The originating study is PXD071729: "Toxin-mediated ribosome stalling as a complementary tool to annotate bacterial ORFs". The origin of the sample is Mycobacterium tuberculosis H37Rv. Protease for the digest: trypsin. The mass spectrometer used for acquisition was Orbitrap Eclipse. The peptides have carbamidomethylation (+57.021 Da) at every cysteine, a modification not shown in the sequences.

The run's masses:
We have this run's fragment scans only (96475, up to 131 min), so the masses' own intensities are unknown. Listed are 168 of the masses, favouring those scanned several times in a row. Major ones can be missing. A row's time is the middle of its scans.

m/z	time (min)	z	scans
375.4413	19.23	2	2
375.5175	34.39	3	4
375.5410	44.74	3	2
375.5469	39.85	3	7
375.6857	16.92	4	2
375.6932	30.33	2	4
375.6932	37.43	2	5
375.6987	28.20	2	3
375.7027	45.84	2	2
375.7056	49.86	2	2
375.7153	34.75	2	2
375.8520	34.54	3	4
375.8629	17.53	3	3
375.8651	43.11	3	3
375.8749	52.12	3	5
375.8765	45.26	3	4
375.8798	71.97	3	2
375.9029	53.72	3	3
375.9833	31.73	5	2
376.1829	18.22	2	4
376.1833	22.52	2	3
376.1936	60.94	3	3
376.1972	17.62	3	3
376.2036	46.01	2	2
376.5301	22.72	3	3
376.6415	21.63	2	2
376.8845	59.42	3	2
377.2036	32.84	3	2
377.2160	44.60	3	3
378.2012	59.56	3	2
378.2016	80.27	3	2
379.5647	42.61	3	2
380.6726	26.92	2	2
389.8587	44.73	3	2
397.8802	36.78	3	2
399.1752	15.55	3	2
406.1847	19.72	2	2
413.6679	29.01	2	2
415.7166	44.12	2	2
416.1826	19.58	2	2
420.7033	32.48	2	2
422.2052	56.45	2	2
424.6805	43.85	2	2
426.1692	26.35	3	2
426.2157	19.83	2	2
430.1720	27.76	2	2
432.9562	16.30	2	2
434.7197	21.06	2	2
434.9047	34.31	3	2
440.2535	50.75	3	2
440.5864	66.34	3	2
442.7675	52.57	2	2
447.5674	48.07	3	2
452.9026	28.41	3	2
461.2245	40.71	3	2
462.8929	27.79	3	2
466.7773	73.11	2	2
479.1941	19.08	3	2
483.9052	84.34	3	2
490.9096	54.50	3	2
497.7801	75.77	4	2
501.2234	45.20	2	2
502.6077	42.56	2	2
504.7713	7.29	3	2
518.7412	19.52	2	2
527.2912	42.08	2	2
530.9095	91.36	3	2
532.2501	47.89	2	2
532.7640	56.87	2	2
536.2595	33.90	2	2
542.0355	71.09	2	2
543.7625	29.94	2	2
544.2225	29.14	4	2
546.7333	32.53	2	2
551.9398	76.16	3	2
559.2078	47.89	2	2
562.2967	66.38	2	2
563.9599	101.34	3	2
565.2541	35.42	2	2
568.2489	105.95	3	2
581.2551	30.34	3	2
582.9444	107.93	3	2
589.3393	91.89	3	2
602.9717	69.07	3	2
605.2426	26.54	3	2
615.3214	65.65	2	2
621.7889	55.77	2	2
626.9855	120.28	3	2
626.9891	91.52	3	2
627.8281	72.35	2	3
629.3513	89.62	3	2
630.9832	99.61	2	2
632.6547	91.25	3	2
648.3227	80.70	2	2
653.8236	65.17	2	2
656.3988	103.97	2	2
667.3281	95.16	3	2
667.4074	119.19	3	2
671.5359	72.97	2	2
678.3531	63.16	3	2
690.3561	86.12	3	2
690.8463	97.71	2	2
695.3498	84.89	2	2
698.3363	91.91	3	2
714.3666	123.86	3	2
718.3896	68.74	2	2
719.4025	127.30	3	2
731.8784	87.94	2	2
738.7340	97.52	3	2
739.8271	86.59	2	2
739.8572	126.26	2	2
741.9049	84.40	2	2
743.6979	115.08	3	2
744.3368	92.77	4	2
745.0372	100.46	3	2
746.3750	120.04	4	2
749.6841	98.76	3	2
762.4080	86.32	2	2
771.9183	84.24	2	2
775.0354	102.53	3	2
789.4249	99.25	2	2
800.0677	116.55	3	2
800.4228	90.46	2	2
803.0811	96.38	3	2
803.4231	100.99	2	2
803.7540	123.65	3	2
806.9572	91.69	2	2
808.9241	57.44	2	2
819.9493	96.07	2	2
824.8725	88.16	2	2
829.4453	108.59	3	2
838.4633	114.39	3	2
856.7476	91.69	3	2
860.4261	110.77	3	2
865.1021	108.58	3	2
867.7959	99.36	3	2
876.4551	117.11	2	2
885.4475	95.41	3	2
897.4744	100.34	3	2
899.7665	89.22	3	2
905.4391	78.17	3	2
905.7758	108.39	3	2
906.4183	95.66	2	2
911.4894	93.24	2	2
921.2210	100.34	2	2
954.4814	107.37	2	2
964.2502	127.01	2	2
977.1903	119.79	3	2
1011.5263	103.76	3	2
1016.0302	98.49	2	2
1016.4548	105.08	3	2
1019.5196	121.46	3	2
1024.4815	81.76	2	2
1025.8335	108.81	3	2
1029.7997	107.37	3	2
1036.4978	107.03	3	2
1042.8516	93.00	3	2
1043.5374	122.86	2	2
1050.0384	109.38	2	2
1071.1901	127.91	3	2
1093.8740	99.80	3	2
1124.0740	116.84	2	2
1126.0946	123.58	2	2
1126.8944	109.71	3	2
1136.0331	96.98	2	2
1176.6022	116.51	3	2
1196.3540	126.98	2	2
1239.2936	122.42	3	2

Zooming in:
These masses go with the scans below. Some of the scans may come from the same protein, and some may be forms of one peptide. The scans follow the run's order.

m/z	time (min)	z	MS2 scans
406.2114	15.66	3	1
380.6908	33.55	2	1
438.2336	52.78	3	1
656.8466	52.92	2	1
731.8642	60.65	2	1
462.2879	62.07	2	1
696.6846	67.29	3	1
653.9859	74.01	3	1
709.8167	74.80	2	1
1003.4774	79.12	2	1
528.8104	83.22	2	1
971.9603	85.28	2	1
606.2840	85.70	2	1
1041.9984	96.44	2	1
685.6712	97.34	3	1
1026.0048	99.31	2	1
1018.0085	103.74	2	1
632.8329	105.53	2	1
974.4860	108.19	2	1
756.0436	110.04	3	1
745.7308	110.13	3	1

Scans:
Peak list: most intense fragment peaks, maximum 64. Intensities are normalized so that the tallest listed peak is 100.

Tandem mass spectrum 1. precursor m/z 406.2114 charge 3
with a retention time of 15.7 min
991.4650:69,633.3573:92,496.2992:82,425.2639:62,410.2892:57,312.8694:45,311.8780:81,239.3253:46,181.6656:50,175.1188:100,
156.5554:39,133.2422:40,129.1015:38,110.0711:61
Assignment: KPNEDHAHIR
Posterior probability: 0.99
Peaks accounted for: {"110.0711": "immonium H", "175.1188": "y(1)", "425.2639": "y(3)", "496.2992": "y(4)", "633.3573": "y(5)", "991.4650": "y(8)"}

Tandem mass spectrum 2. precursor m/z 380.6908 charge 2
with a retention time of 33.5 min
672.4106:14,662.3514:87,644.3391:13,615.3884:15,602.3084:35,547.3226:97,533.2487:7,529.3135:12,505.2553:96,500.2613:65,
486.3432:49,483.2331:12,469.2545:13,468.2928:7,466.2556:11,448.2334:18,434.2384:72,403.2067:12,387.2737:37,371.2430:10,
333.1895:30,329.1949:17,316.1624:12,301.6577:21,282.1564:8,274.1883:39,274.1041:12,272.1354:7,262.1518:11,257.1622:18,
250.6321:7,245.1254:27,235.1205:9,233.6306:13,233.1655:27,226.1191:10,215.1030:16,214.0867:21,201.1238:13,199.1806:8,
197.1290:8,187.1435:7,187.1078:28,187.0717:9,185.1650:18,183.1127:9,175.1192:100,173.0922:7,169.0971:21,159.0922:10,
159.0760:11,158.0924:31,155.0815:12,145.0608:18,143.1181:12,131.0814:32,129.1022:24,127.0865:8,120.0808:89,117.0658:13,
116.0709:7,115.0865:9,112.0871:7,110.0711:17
Assignment: SAPGWSR
Posterior probability: 0.98
Peaks accounted for: {"112.0871": "immonium R-NH3", "131.0814": "a(2)", "158.0924": "y(1)-NH3", "159.0760": "b(2)", "159.0922": "immonium W", "175.1192": "y(1)", "226.1191": "internal APG", "245.1254": "y(2)-NH3", "262.1518": "y(2)", "301.6577": "y(5)^2+", "448.2334": "y(3)", "505.2553": "y(4)", "602.3084": "y(5)"}
Likely also present: VDLTASR/2 at m/z 381.21, with b(2) 215.1030, y(3) 333.1895, y(4) 434.2384, y(5) 547.3226, y(6) 662.3514

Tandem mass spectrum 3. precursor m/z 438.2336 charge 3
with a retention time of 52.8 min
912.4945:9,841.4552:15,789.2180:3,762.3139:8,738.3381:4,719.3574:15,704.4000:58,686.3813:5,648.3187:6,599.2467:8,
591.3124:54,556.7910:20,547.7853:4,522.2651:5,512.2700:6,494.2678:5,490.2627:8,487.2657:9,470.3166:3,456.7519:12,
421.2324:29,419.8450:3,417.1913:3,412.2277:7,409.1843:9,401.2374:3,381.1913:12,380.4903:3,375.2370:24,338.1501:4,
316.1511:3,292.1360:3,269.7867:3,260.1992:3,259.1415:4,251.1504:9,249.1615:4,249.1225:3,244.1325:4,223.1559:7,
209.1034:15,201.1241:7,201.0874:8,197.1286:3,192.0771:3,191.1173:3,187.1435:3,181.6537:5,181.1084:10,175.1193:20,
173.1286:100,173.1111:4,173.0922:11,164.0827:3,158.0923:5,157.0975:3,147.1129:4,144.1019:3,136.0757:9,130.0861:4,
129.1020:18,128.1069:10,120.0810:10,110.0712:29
Assignment: SIAEAHLTDVTR
Posterior probability: 0.99
Peaks accounted for: {"110.0712": "immonium H", "158.0923": "y(1)-NH3", "173.0922": "internal AE-CO", "173.1286": "a(2)", "175.1193": "y(1)", "181.1084": "internal AH-CO", "201.0874": "internal AE", "201.1241": "b(2)", "209.1034": "internal AH", "223.1559": "internal HL-CO", "251.1504": "internal HL", "259.1415": "y(2)-NH3", "316.1511": "internal TDV", "338.1501": "internal EAH", "375.2370": "y(3)", "409.1843": "internal AEAH", "412.2277": "y(7)-H2O^2+", "421.2324": "y(7)^2+", "456.7519": "y(8)^2+", "490.2627": "y(4)", "512.2700": "y(9)-H2O^2+", "547.7853": "y(10)-H2O^2+", "556.7910": "y(10)^2+", "591.3124": "y(5)", "686.3813": "y(6)-H2O", "704.4000": "y(6)", "841.4552": "y(7)", "912.4945": "y(8)"}

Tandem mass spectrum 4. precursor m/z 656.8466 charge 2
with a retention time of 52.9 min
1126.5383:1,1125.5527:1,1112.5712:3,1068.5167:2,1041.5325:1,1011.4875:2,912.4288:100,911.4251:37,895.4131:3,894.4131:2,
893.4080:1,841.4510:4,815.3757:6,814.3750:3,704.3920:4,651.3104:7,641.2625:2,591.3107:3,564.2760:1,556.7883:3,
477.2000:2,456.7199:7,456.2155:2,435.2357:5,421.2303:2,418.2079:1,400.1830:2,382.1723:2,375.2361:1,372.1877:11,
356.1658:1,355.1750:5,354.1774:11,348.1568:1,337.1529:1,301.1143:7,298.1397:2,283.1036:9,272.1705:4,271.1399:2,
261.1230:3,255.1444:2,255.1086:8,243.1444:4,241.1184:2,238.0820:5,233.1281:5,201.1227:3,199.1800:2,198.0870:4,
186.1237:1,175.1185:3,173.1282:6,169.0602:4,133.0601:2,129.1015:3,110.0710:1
The same neutral mass as scan 3, in a different charge state and at about the same time. Shared peaks include scan 3's b(2), y(1), y(3), y(5), y(6), y(7), y(7)^2+ and y(10)^2+.
Assignment: SIAEAHLTDVTR
Posterior probability: 0.90
Peaks accounted for: {"110.0710": "immonium H", "173.1282": "a(2)", "175.1185": "y(1)", "201.1227": "b(2)", "375.2361": "y(3)", "421.2303": "y(7)^2+", "556.7883": "y(10)^2+", "591.3107": "y(5)", "704.3920": "y(6)", "841.4510": "y(7)", "1041.5325": "y(9)", "1112.5712": "y(10)"}
Likely also present: EGGGVPYSEYPR/2 at m/z 655.80, with y(2) 272.1705, b(4) 301.1143, b(5) 400.1830, y(3) 435.2357, y(4) 564.2760, y(5) 651.3104, y(6) 814.3750, y(7) 911.4251

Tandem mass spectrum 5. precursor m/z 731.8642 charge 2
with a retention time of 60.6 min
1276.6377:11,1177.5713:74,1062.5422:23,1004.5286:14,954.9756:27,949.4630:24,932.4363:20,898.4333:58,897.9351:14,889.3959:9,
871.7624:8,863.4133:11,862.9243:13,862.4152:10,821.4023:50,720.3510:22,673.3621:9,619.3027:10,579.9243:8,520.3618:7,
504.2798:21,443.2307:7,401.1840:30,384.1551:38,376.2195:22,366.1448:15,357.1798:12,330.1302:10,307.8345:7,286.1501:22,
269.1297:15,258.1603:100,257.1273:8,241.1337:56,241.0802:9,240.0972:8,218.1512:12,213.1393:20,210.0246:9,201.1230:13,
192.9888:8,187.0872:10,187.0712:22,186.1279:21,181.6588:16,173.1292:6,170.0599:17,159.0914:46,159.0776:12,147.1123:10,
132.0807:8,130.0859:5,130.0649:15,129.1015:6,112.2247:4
Assignment: WVDLQTTDQSAAK
Posterior probability: 0.99
Peaks accounted for: {"129.1015": "y(1)-H2O", "130.0859": "y(1)-NH3", "147.1123": "y(1)", "159.0776": "internal SA", "159.0914": "immonium W", "201.1230": "y(2)-NH3", "218.1512": "y(2)", "258.1603": "a(2)", "286.1501": "b(2)", "357.1798": "internal DLQ", "376.2195": "y(4)", "401.1840": "b(3)", "504.2798": "y(5)", "619.3027": "y(6)", "720.3510": "y(7)", "821.4023": "y(8)", "932.4363": "y(9)-NH3", "949.4630": "y(9)", "1062.5422": "y(10)", "1177.5713": "y(11)", "1276.6377": "y(12)"}

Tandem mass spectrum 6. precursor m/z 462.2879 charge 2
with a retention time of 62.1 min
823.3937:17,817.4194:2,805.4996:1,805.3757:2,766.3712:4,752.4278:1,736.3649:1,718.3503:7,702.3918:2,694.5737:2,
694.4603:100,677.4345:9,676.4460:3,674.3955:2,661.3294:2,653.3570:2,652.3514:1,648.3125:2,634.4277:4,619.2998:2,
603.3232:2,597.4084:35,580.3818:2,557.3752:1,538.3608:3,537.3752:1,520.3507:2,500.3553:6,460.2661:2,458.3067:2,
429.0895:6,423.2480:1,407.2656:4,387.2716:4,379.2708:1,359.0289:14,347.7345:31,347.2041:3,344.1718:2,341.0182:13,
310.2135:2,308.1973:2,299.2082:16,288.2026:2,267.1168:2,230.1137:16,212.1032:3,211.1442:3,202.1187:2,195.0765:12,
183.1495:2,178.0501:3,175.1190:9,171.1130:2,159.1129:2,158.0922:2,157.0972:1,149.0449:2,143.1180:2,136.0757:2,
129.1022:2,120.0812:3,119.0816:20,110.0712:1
Assignment: TQPPLVLR
Posterior probability: 0.99
Peaks accounted for: {"158.0922": "y(1)-NH3", "175.1190": "y(1)", "183.1495": "internal PL-CO", "202.1187": "a(2)", "211.1442": "internal PL", "212.1032": "b(2)-H2O", "230.1137": "b(2)", "288.2026": "y(2)", "299.2082": "y(5)^2+", "308.1973": "internal PPL", "310.2135": "internal PLV", "347.7345": "y(6)^2+", "387.2716": "y(3)", "407.2656": "internal PPLV", "500.3553": "y(4)", "520.3507": "internal PPLVL", "580.3818": "y(5)-NH3", "597.4084": "y(5)", "677.4345": "y(6)-NH3", "694.4603": "y(6)", "805.4996": "y(7)-NH3"}
Likely also present: VGFRLEDS/2 at m/z 461.74, with b(2) 157.0972, b(4) 460.2661, b(6) 702.3918, y(6) 766.3712, b(7) 817.4194, y(7) 823.3937

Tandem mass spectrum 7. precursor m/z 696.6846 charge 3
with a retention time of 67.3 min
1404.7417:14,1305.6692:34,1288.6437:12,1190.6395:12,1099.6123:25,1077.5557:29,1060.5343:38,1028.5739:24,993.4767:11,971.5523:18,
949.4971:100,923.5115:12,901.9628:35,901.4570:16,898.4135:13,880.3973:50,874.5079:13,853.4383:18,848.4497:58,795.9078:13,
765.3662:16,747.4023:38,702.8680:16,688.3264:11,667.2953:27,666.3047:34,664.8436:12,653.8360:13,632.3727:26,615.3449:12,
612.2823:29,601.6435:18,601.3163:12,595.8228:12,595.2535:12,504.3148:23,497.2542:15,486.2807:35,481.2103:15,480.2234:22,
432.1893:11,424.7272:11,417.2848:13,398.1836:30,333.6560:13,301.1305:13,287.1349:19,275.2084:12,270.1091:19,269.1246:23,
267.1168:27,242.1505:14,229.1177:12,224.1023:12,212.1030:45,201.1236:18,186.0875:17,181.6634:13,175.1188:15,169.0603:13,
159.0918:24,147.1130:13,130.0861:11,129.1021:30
Assignment: QGTPNWVDLQTTDQSAAKK
Posterior probability: 0.99
Peaks accounted for: {"129.1021": "y(1)-H2O", "130.0861": "y(1)-NH3", "147.1130": "y(1)", "159.0918": "immonium W", "169.0603": "b(2)-NH3", "186.0875": "b(2)", "201.1236": "internal DL-CO", "212.1030": "internal PN", "229.1177": "internal DL", "242.1505": "internal LQ", "269.1246": "b(3)-H2O", "270.1091": "b(3)-NH3", "275.2084": "y(2)", "287.1349": "b(3)", "301.1305": "internal NW", "398.1836": "internal PNW", "417.2848": "y(4)", "424.7272": "y(8)^2+", "480.2234": "b(5)-H2O", "481.2103": "b(5)-NH3", "497.2542": "internal PNWV", "504.3148": "y(5)", "595.8228": "y(11)^2+", "612.2823": "internal PNWVD", "615.3449": "y(6)-NH3", "632.3727": "y(6)", "666.3047": "b(6)-H2O", "702.8680": "y(13)^2+", "747.4023": "y(7)", "765.3662": "b(7)-H2O", "795.9078": "y(14)^2+", "848.4497": "y(8)", "880.3973": "b(8)-H2O", "898.4135": "b(8)", "901.4570": "y(16)^2+", "949.4971": "y(9)", "993.4767": "b(9)-H2O", "1060.5343": "y(10)-NH3", "1077.5557": "y(10)", "1190.6395": "y(11)", "1288.6437": "y(12)-NH3", "1305.6692": "y(12)", "1404.7417": "y(13)"}

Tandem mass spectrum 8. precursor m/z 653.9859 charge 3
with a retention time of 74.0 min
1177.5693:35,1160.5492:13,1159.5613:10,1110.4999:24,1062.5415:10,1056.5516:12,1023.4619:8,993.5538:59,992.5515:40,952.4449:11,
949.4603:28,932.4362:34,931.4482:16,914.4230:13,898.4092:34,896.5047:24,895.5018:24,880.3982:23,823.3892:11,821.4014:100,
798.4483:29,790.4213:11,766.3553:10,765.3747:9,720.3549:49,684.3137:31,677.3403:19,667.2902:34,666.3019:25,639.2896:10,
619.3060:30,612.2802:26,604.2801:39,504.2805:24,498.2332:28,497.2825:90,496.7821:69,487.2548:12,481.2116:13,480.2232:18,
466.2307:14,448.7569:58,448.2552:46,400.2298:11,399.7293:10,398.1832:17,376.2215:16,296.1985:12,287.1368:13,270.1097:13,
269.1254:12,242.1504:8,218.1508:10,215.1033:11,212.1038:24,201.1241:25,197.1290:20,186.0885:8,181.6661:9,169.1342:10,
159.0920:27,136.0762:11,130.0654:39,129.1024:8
Relative to scan 7, the neutral mass is about 128.10 Da lighter. Shared peaks include that scan's b(2), b(3) and b(8). Shifted by that mass: scan 7's y(5) to 376.2215 (y(4) here), y(6) to 504.2805 (y(5) here), y(7) to 619.3060 (y(6) here), y(8) to 720.3549 (y(7) here), y(9) to 821.4014 (y(8) here).
Assignment: QGTPNWVDLQTTDQSAAK
Posterior probability: 0.99
Peaks accounted for: {"129.1024": "y(1)-H2O", "159.0920": "immonium W", "186.0885": "b(2)", "201.1241": "y(2)-NH3", "212.1038": "internal PN", "215.1033": "internal VD", "218.1508": "y(2)", "242.1504": "internal LQ", "269.1254": "b(3)-H2O", "270.1097": "b(3)-NH3", "287.1368": "b(3)", "376.2215": "y(4)", "398.1832": "internal PNW", "466.2307": "y(9)-H2O^2+", "480.2232": "b(5)-H2O", "481.2116": "b(5)-NH3", "487.2548": "y(5)-NH3", "498.2332": "b(5)", "504.2805": "y(5)", "612.2802": "internal PNWVD", "619.3060": "y(6)", "666.3019": "b(6)-H2O", "667.2902": "b(6)-NH3", "684.3137": "b(6)", "720.3549": "y(7)", "765.3747": "b(7)-H2O", "766.3553": "b(7)-NH3", "821.4014": "y(8)", "880.3982": "b(8)-H2O", "898.4092": "b(8)", "931.4482": "y(9)-H2O", "932.4362": "y(9)-NH3", "949.4603": "y(9)", "1062.5415": "y(10)", "1159.5613": "y(11)-H2O", "1160.5492": "y(11)-NH3", "1177.5693": "y(11)"}

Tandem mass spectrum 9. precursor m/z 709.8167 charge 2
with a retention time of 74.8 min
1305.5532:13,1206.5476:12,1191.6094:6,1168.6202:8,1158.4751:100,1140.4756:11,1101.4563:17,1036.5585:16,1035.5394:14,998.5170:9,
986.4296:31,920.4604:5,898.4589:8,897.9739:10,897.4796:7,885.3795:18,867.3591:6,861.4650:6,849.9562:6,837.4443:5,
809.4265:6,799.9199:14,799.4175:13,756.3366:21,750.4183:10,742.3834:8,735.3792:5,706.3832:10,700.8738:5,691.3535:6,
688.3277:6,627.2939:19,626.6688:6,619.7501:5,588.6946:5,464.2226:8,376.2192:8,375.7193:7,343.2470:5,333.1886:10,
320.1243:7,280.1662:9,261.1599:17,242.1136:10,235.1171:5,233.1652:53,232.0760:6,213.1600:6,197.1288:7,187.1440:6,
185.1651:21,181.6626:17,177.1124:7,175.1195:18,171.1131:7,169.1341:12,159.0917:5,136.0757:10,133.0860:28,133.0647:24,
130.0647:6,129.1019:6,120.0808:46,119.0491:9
Assignment: LFGDTEEYMTGR
Posterior probability: 0.99
Peaks accounted for: {"120.0808": "immonium F", "136.0757": "immonium Y", "175.1195": "y(1)", "233.1652": "a(2)", "261.1599": "b(2)", "320.1243": "internal FGD", "333.1886": "y(3)", "627.2939": "y(5)", "756.3366": "y(6)", "885.3795": "y(7)", "986.4296": "y(8)", "1101.4563": "y(9)", "1140.4756": "y(10)-H2O", "1158.4751": "y(10)", "1305.5532": "y(11)"}

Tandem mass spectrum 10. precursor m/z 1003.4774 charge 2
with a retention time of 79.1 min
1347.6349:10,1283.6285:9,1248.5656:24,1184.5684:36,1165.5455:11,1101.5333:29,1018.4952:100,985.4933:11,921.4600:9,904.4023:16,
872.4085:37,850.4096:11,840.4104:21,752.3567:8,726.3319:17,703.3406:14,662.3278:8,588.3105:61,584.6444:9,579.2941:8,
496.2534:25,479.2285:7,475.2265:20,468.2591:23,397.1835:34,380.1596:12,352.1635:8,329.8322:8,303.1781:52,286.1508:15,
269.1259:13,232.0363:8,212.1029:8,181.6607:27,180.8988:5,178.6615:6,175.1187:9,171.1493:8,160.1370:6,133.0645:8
Assignment: VVPGGGQVM(+15.99)M(+15.99)PAFDIGDAGR
Posterior probability: 0.99
Peaks accounted for: {"171.1493": "a(2)", "175.1187": "y(1)", "212.1029": "internal PGG", "269.1259": "internal PGGG", "286.1508": "y(3)-NH3", "303.1781": "y(3)", "397.1835": "internal PGGGQ", "475.2265": "y(5)", "496.2534": "internal PGGGQV", "588.3105": "y(6)", "703.3406": "y(7)", "850.4096": "y(8)", "872.4085": "y(18)-CH4SO^2+", "904.4023": "y(18)^2+", "921.4600": "y(9)", "1018.4952": "y(10)", "1101.5333": "y(11)-CH4SO", "1165.5455": "y(11)", "1248.5656": "y(12)-CH4SO", "1347.6349": "y(13)-CH4SO"}

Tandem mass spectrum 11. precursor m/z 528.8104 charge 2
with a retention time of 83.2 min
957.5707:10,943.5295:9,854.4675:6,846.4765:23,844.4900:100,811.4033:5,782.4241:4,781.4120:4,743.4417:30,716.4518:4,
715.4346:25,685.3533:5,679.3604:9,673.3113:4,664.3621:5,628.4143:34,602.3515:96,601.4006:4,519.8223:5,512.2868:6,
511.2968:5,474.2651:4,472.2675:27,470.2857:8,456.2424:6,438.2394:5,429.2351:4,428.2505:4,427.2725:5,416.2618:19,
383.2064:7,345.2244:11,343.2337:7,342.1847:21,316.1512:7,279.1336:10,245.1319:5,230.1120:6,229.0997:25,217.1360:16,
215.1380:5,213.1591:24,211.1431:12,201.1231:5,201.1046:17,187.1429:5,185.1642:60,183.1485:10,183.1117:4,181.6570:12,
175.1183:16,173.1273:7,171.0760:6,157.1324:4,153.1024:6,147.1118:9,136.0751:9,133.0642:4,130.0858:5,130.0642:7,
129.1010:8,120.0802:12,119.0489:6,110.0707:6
Assignment: LPMIPGTSLK
Posterior probability: 0.99
Peaks accounted for: {"129.1010": "y(1)-H2O", "130.0858": "y(1)-NH3", "147.1118": "y(1)", "183.1485": "a(2)", "211.1431": "b(2)", "342.1847": "b(3)", "456.2424": "internal PGTSL", "472.2675": "y(9)^2+", "602.3515": "y(6)", "715.4346": "y(7)", "846.4765": "y(8)", "943.5295": "y(9)"}
Likely also present: VLTDVLAVAR/2 at m/z 528.82, with y(1) 175.1183, b(2) 213.1591, y(3) 345.2244, y(4) 416.2618, b(4) 429.2351, y(6) 628.4143, y(7) 743.4417, y(8) 844.4900, y(9) 957.5707

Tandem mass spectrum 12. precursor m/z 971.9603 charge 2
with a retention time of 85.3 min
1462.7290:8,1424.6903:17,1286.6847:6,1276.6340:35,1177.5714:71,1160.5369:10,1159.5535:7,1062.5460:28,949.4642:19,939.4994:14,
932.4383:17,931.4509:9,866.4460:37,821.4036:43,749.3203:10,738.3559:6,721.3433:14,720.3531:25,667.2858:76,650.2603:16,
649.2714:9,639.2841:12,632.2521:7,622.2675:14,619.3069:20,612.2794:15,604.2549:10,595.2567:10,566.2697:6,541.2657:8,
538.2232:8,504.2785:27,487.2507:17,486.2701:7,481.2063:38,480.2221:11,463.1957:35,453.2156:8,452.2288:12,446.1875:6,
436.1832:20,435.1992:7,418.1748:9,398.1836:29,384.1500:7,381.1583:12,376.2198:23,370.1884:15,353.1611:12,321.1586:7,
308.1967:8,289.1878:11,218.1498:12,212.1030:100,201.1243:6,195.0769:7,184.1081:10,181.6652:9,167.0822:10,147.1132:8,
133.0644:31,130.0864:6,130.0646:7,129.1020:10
Relative to scan 8, this peptide measures about 17.03 Da lighter. The peaks in common include that scan's y(4), y(5), y(6), y(7), y(8), y(9), y(10) and y(11). Shifted by that mass: that scan's b(5) to 481.2063, b(6) to 667.2858.
Assignment: (-17.03)-QGTPNWVDLQTTDQSAAK
Posterior probability: 0.99
Peaks accounted for: {"129.1020": "y(1)-H2O", "130.0864": "y(1)-NH3", "147.1132": "y(1)", "184.1081": "internal PN-CO", "201.1243": "y(2)-NH3", "212.1030": "internal PN", "218.1498": "y(2)", "289.1878": "y(3)", "376.2198": "y(4)", "398.1836": "internal PNW", "446.1875": "internal QTTD", "463.1957": "b(5)-H2O", "481.2063": "b(5)", "486.2701": "y(5)-H2O", "487.2507": "y(5)-NH3", "504.2785": "y(5)", "612.2794": "internal PNWVD", "619.3069": "y(6)", "649.2714": "b(6)-H2O", "650.2603": "b(6)-NH3", "667.2858": "b(6)", "720.3531": "y(7)", "749.3203": "b(7)-NH3", "821.4036": "y(8)", "931.4509": "y(9)-H2O", "932.4383": "y(9)-NH3", "949.4642": "y(9)", "1062.5460": "y(10)", "1159.5535": "y(11)-H2O", "1160.5369": "y(11)-NH3", "1177.5714": "y(11)", "1276.6340": "y(12)", "1462.7290": "y(13)"}

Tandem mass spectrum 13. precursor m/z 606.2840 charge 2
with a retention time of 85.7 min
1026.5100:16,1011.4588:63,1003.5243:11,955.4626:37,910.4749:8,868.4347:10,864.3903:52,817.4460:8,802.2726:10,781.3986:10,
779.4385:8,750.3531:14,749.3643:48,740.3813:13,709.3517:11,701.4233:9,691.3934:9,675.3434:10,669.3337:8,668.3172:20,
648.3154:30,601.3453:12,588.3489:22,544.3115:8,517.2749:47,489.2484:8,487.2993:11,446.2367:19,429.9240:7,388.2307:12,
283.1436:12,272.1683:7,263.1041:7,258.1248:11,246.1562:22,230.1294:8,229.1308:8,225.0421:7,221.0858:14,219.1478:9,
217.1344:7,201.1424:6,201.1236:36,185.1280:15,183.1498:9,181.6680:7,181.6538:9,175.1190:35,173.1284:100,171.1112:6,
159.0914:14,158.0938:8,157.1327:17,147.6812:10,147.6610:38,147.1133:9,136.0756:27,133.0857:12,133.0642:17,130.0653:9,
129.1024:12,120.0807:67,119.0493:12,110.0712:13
Assignment: SLFDTMAAEAR
Posterior probability: 0.90
Peaks accounted for: {"120.0807": "immonium F", "158.0938": "y(1)-NH3", "173.1284": "a(2)", "175.1190": "y(1)", "201.1236": "b(2)", "229.1308": "y(2)-NH3", "246.1562": "y(2)", "263.1041": "internal FD", "446.2367": "y(4)", "517.2749": "y(5)", "648.3154": "y(6)", "749.3643": "y(7)", "864.3903": "y(8)", "1011.4588": "y(9)"}

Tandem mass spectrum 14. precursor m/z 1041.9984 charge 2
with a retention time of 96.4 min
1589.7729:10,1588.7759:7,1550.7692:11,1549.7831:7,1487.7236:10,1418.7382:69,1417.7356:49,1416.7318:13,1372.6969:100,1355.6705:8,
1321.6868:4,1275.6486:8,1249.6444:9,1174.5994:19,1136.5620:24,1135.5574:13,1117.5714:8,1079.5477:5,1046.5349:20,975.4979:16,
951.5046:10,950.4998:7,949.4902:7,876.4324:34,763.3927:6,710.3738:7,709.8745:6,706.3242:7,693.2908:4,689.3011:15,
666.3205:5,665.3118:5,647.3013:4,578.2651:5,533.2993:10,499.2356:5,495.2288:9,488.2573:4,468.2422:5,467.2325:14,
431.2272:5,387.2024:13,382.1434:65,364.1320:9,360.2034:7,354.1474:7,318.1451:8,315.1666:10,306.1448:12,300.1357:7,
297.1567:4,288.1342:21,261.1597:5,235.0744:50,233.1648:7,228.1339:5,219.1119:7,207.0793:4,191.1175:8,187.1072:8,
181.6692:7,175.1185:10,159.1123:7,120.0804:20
Assignment: M(+15.99)SFITDPTGAAVGLW(+31.99)QANR
Posterior probability: 0.90
Peaks accounted for: {"120.0804": "immonium F", "175.1185": "y(1)", "207.0793": "a(2)", "228.1339": "internal AVG", "233.1648": "internal FI-CO", "235.0744": "b(2)", "261.1597": "internal FI", "318.1451": "b(3)-CH4SO", "354.1474": "a(3)", "360.2034": "y(3)", "364.1320": "b(3)-H2O", "382.1434": "b(3)", "431.2272": "b(4)-CH4SO", "467.2325": "a(4)", "488.2573": "y(4)", "495.2288": "b(4)", "578.2651": "b(5)-H2O", "647.3013": "b(6)-CH4SO", "689.3011": "y(5)-NH3", "693.2908": "b(6)-H2O", "706.3242": "y(5)", "876.4324": "y(7)", "975.4979": "y(8)", "1046.5349": "y(9)", "1117.5714": "y(10)", "1174.5994": "y(11)", "1275.6486": "y(12)", "1355.6705": "y(13)-NH3", "1372.6969": "y(13)", "1487.7236": "y(14)", "1588.7759": "y(15)", "1589.7729": "y(15) isotope"}

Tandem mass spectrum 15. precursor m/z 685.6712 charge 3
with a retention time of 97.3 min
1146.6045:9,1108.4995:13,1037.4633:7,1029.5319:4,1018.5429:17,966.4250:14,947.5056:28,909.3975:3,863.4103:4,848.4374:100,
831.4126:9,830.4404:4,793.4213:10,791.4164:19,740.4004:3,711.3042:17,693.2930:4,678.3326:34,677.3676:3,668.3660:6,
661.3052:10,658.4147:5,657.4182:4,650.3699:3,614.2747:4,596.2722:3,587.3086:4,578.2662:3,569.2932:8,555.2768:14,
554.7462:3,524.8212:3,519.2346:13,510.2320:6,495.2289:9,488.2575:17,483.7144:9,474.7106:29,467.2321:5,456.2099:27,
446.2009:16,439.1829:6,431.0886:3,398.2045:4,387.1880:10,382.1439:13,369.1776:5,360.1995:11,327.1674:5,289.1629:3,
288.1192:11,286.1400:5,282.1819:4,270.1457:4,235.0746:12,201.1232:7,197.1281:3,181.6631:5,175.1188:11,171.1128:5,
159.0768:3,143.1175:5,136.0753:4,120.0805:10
Compared with scan 14, this peptide measures about 27.99 Da lighter. Shared peaks include scan 14's b(2), b(3), b(4), y(1), y(3) and y(4). Moved by the same mass: scan 14's y(5) to 678.3326, y(7) to 848.4374, y(8) to 947.5056, y(9) to 1018.5429, y(11) to 1146.6045.
Assignment: M(+15.99)SFITDPTGAAVGLW(+3.99)QANR
Posterior probability: 0.90
Peaks accounted for: {"120.0805": "immonium F", "143.1175": "internal AV-CO", "159.0768": "internal TG", "171.1128": "internal AV", "175.1188": "y(1)", "235.0746": "b(2)", "289.1629": "y(2)", "327.1674": "internal PTGA", "360.1995": "y(3)", "382.1439": "b(3)", "398.2045": "internal PTGAA", "467.2321": "a(4)", "488.2575": "y(4)", "495.2289": "b(4)", "578.2662": "b(5)-H2O", "596.2722": "b(5)", "661.3052": "y(5)-NH3", "678.3326": "y(5)", "693.2930": "b(6)-H2O", "711.3042": "b(6)", "791.4164": "y(6)", "831.4126": "y(7)-NH3", "848.4374": "y(7)", "909.3975": "b(8)", "947.5056": "y(8)", "966.4250": "b(9)", "1018.5429": "y(9)", "1037.4633": "b(10)", "1108.4995": "b(11)", "1146.6045": "y(11)"}

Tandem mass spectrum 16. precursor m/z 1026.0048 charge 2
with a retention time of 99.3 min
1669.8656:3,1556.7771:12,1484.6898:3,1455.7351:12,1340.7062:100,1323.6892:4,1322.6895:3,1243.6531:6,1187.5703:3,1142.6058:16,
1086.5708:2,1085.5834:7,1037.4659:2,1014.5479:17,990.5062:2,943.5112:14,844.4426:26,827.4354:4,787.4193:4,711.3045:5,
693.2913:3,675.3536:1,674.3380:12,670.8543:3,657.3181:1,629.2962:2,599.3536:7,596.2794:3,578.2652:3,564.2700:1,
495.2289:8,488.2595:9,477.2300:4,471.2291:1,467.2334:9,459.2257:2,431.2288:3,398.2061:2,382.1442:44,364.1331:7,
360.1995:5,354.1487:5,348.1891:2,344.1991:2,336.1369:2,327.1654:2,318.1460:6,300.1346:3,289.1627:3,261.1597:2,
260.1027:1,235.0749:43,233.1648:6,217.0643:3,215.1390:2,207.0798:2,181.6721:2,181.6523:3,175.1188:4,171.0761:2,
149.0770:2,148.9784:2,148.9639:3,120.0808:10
Compared with scan 15, this peptide measures about 4.00 Da lighter. The peaks in common include that scan's b(4), b(5), b(6), b(10), y(1), y(2), y(3) and y(4). Moved by the same mass: scan 15's y(5) to 674.3380, y(6) to 787.4193, y(7) to 844.4426, y(8) to 943.5112, y(9) to 1014.5479.
Assignment: M(+15.99)SFITDPTGAAVGLWQANR
Posterior probability: 0.99
Peaks accounted for: {"120.0808": "immonium F", "171.0761": "b(2)-CH4SO", "175.1188": "y(1)", "207.0798": "a(2)", "215.1390": "internal IT", "217.0643": "b(2)-H2O", "233.1648": "internal FI-CO", "235.0749": "b(2)", "261.1597": "internal FI", "289.1627": "y(2)", "318.1460": "b(3)-CH4SO", "327.1654": "internal PTGA", "348.1891": "internal SFI", "354.1487": "a(3)", "360.1995": "y(3)", "364.1331": "b(3)-H2O", "382.1442": "b(3)", "398.2061": "internal PTGAA", "431.2288": "b(4)-CH4SO", "467.2334": "a(4)", "471.2291": "y(4)-NH3", "488.2595": "y(4)", "495.2289": "b(4)", "578.2652": "b(5)-H2O", "596.2794": "b(5)", "670.8543": "y(13)^2+", "674.3380": "y(5)", "693.2913": "b(6)-H2O", "711.3045": "b(6)", "787.4193": "y(6)", "844.4426": "y(7)", "943.5112": "y(8)", "1014.5479": "y(9)", "1037.4659": "b(10)", "1085.5834": "y(10)", "1142.6058": "y(11)", "1243.6531": "y(12)", "1322.6895": "y(13)-H2O", "1323.6892": "y(13)-NH3", "1340.7062": "y(13)", "1455.7351": "y(14)", "1556.7771": "y(15)", "1669.8656": "y(16)"}

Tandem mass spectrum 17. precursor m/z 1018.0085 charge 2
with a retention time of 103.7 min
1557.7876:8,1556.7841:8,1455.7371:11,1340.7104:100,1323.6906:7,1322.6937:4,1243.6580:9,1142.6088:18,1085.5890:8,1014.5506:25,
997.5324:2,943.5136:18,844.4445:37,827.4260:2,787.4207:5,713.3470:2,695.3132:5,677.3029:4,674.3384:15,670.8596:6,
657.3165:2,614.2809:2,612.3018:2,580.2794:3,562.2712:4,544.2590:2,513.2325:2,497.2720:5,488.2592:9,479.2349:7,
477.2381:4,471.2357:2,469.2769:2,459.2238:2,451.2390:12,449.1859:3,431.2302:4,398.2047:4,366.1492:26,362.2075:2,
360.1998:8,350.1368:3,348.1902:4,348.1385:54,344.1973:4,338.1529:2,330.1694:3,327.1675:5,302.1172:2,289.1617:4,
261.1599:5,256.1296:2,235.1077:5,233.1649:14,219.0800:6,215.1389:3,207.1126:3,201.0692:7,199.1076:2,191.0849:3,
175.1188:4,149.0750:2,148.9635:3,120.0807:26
Relative to scan 16, the neutral mass is about 15.99 Da lighter. The peaks in common include that scan's y(9), y(10), y(11), y(12), y(13), y(13)^2+, y(14) and y(15). Moved by the same mass: that scan's b(2) to 219.0800, b(3) to 366.1492, b(4) to 479.2349, b(5) to 580.2794, b(6) to 695.3132.
Assignment: MSFITDPTGAAVGLWQANR
Posterior probability: 0.99
Peaks accounted for: {"120.0807": "immonium F", "175.1188": "y(1)", "191.0849": "a(2)", "199.1076": "internal PT", "201.0692": "b(2)-H2O", "207.1126": "internal SF-CO", "215.1389": "internal IT", "219.0800": "b(2)", "233.1649": "internal FI-CO", "235.1077": "internal SF", "256.1296": "internal PTG", "261.1599": "internal FI", "289.1617": "y(2)", "327.1675": "internal PTGA", "330.1694": "internal ITD", "338.1529": "a(3)", "344.1973": "internal FIT-H2O", "348.1385": "b(3)-H2O", "348.1902": "internal SFI", "360.1998": "y(3)", "362.2075": "internal FIT", "366.1492": "b(3)", "398.2047": "internal PTGAA", "451.2390": "a(4)", "471.2357": "y(4)-NH3", "477.2381": "internal FITD", "479.2349": "b(4)", "488.2592": "y(4)", "497.2720": "internal PTGAAV", "562.2712": "b(5)-H2O", "580.2794": "b(5)", "657.3165": "y(5)-NH3", "670.8596": "y(13)^2+", "674.3384": "y(5)", "677.3029": "b(6)-H2O", "695.3132": "b(6)", "787.4207": "y(6)", "827.4260": "y(7)-NH3", "844.4445": "y(7)", "943.5136": "y(8)", "997.5324": "y(9)-NH3", "1014.5506": "y(9)", "1085.5890": "y(10)", "1142.6088": "y(11)", "1243.6580": "y(12)", "1322.6937": "y(13)-H2O", "1323.6906": "y(13)-NH3", "1340.7104": "y(13)", "1455.7371": "y(14)", "1556.7841": "y(15)", "1557.7876": "y(15) isotope"}

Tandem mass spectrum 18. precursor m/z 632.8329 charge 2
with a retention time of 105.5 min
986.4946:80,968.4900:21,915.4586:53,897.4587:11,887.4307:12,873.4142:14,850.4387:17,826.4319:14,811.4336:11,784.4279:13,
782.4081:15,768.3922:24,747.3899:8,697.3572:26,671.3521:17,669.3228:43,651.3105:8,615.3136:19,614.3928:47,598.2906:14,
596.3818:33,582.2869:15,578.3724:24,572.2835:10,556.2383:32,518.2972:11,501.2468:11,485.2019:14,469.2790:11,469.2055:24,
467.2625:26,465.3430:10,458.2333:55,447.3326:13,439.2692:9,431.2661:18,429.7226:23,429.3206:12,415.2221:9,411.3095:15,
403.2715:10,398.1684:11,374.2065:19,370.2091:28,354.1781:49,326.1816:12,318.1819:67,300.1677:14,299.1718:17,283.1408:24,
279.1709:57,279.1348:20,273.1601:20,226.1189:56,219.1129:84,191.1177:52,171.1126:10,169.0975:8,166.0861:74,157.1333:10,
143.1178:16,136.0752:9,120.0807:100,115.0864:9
Assignment: FAVLSDPQGAIF
Posterior probability: 0.99
Peaks accounted for: {"120.0807": "immonium F", "143.1178": "internal AV-CO", "166.0861": "y(1)", "171.1126": "internal AV", "191.1177": "a(2)", "219.1129": "b(2)", "226.1189": "internal PQ", "279.1709": "y(2)", "283.1408": "internal PQG", "300.1677": "b(3)-H2O", "318.1819": "b(3)", "354.1781": "internal PQGA", "370.2091": "internal QGAI", "398.1684": "internal DPQG", "403.2715": "a(4)", "415.2221": "internal VLSD", "431.2661": "b(4)", "467.2625": "internal PQGAI", "518.2972": "b(5)", "615.3136": "b(6)-H2O", "915.4586": "b(9)", "968.4900": "b(10)-H2O", "986.4946": "b(10)"}

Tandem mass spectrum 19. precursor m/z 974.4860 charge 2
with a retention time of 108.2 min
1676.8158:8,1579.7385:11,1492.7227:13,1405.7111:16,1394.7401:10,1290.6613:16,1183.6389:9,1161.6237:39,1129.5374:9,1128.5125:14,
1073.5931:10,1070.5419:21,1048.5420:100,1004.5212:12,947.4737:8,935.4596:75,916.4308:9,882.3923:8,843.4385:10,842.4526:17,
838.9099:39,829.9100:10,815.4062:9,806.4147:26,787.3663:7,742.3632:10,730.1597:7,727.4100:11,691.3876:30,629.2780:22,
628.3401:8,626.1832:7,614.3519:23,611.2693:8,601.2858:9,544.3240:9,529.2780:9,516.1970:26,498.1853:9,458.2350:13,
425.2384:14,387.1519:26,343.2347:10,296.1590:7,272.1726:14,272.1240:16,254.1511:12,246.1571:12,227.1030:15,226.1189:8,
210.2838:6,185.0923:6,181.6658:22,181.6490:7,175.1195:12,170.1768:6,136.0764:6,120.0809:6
Assignment: ASLPSSDEIIEDFNAIAR
Posterior probability: 0.99
Peaks accounted for: {"120.0809": "immonium F", "175.1195": "y(1)", "185.0923": "internal PS", "246.1571": "y(2)", "254.1511": "b(3)-H2O", "272.1240": "internal PSS", "387.1519": "internal PSSD", "516.1970": "internal PSSDE", "544.3240": "y(5)", "629.2780": "internal PSSDEI", "691.3876": "y(6)", "806.4147": "y(7)", "829.9100": "y(15)-H2O^2+", "838.9099": "y(15)^2+", "935.4596": "y(8)", "1048.5420": "y(9)", "1161.6237": "y(10)", "1290.6613": "y(11)", "1405.7111": "y(12)", "1492.7227": "y(13)", "1579.7385": "y(14)", "1676.8158": "y(15)"}

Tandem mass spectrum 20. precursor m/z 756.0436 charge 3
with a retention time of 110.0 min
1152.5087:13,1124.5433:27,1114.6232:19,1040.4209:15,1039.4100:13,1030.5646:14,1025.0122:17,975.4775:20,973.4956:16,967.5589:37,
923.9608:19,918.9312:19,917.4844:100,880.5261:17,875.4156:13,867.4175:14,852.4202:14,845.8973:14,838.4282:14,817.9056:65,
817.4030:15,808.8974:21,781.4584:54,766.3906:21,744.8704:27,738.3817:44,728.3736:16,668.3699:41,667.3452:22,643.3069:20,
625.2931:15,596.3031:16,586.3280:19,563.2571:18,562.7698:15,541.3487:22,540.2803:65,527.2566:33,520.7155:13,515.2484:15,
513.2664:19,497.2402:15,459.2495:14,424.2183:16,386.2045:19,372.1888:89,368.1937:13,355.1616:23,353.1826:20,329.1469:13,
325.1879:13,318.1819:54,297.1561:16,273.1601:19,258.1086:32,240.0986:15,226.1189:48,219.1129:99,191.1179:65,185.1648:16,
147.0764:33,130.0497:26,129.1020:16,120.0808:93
Assignment: FAVLSDPQGAIFSVLKPAPQQ, carrying an iron(III) ion in place of three protons (+52.911 Da) at an undetermined site
Posterior probability: 0.90
Peaks accounted for: {"120.0808": "immonium F", "130.0497": "y(1)-NH3", "147.0764": "y(1)", "191.1179": "a(2)", "219.1129": "b(2)", "226.1189": "internal PQ", "258.1086": "y(2)-NH3", "297.1561": "internal APQ", "318.1819": "b(3)", "355.1616": "y(3)-NH3", "372.1888": "y(3)", "540.2803": "y(5)", "668.3699": "y(6)", "781.4584": "y(7)", "880.5261": "y(8)", "967.5589": "y(9)", "1039.4100": "b(10)", "1040.4209": "b(10) isotope", "1114.6232": "y(10)"}

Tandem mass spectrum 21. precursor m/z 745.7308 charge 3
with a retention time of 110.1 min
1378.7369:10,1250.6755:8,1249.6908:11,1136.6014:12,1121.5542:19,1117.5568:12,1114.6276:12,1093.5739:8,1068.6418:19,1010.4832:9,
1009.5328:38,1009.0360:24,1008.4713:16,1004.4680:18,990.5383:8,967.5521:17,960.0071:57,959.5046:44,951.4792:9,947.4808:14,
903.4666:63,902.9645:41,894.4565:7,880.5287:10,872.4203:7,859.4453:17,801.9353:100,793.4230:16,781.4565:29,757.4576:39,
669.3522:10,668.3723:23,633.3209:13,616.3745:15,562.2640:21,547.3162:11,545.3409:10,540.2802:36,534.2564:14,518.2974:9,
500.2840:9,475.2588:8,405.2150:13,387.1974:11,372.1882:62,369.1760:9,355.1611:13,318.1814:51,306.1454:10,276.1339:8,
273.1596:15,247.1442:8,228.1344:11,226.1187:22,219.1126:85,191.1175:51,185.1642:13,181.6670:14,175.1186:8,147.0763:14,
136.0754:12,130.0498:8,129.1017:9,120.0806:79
Assignment: none found

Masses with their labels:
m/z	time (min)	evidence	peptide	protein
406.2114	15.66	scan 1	KPNEDHAHIR	csm3
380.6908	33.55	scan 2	SAPGWSR	scoB
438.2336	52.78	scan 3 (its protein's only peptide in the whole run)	SIAEAHLTDVTR	Conserved protein (O33270) (rests on one peptide)
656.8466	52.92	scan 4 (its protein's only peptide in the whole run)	SIAEAHLTDVTR	Conserved protein (O33270) (rests on one peptide)
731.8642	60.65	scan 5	WVDLQTTDQSAAK	cfp32
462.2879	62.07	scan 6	TQPPLVLR	scoB
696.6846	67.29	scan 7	QGTPNWVDLQTTDQSAAKK	cfp32
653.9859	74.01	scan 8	QGTPNWVDLQTTDQSAAK	cfp32
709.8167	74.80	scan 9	LFGDTEEYMTGR	csm3
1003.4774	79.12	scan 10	VVPGGGQVM(+15.99)M(+15.99)PAFDIGDAGR	cfp32
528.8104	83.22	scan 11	LPMIPGTSLK	csm3
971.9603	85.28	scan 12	(-17.03)-QGTPNWVDLQTTDQSAAK	cfp32
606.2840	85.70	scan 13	SLFDTMAAEAR	Rv1509
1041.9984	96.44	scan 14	M(+15.99)SFITDPTGAAVGLW(+31.99)QANR	cfp32
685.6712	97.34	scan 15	M(+15.99)SFITDPTGAAVGLW(+3.99)QANR	cfp32
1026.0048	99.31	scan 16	M(+15.99)SFITDPTGAAVGLWQANR	cfp32
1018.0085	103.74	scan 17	MSFITDPTGAAVGLWQANR	cfp32
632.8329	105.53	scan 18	FAVLSDPQGAIF	cfp32
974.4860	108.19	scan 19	ASLPSSDEIIEDFNAIAR	csm3
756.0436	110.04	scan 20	FAVLSDPQGAIFSVLKPAPQQ plus an iron(III) ion in place of three protons (+52.911 Da), site not determined	cfp32
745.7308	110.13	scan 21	no label	-

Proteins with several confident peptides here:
- Scans 1, 9, 11 and 19: 4 peptides of CRISPR system Cms endoribonuclease Csm3 (csm3, P9WJF9). These scans cover residues 46-55, 76-85, 87-98 and 169-186 of its 236 residues.
- Scans 2 and 6: 2 peptides of Probable succinyl-CoA:3-ketoacid coenzyme A transferase subunit B (scoB, P9WPW3). These scans cover residues 2-8 and 206-213 of its 218 residues.
- Scans 5, 7, 8, 10, 12, 14, 15, 16, 17, 18 and 20: 7 peptides of Putative glyoxylase CFP32 (cfp32, P9WIR3). These scans cover residues 9-27, 93-131 and 241-261 of its 261 residues.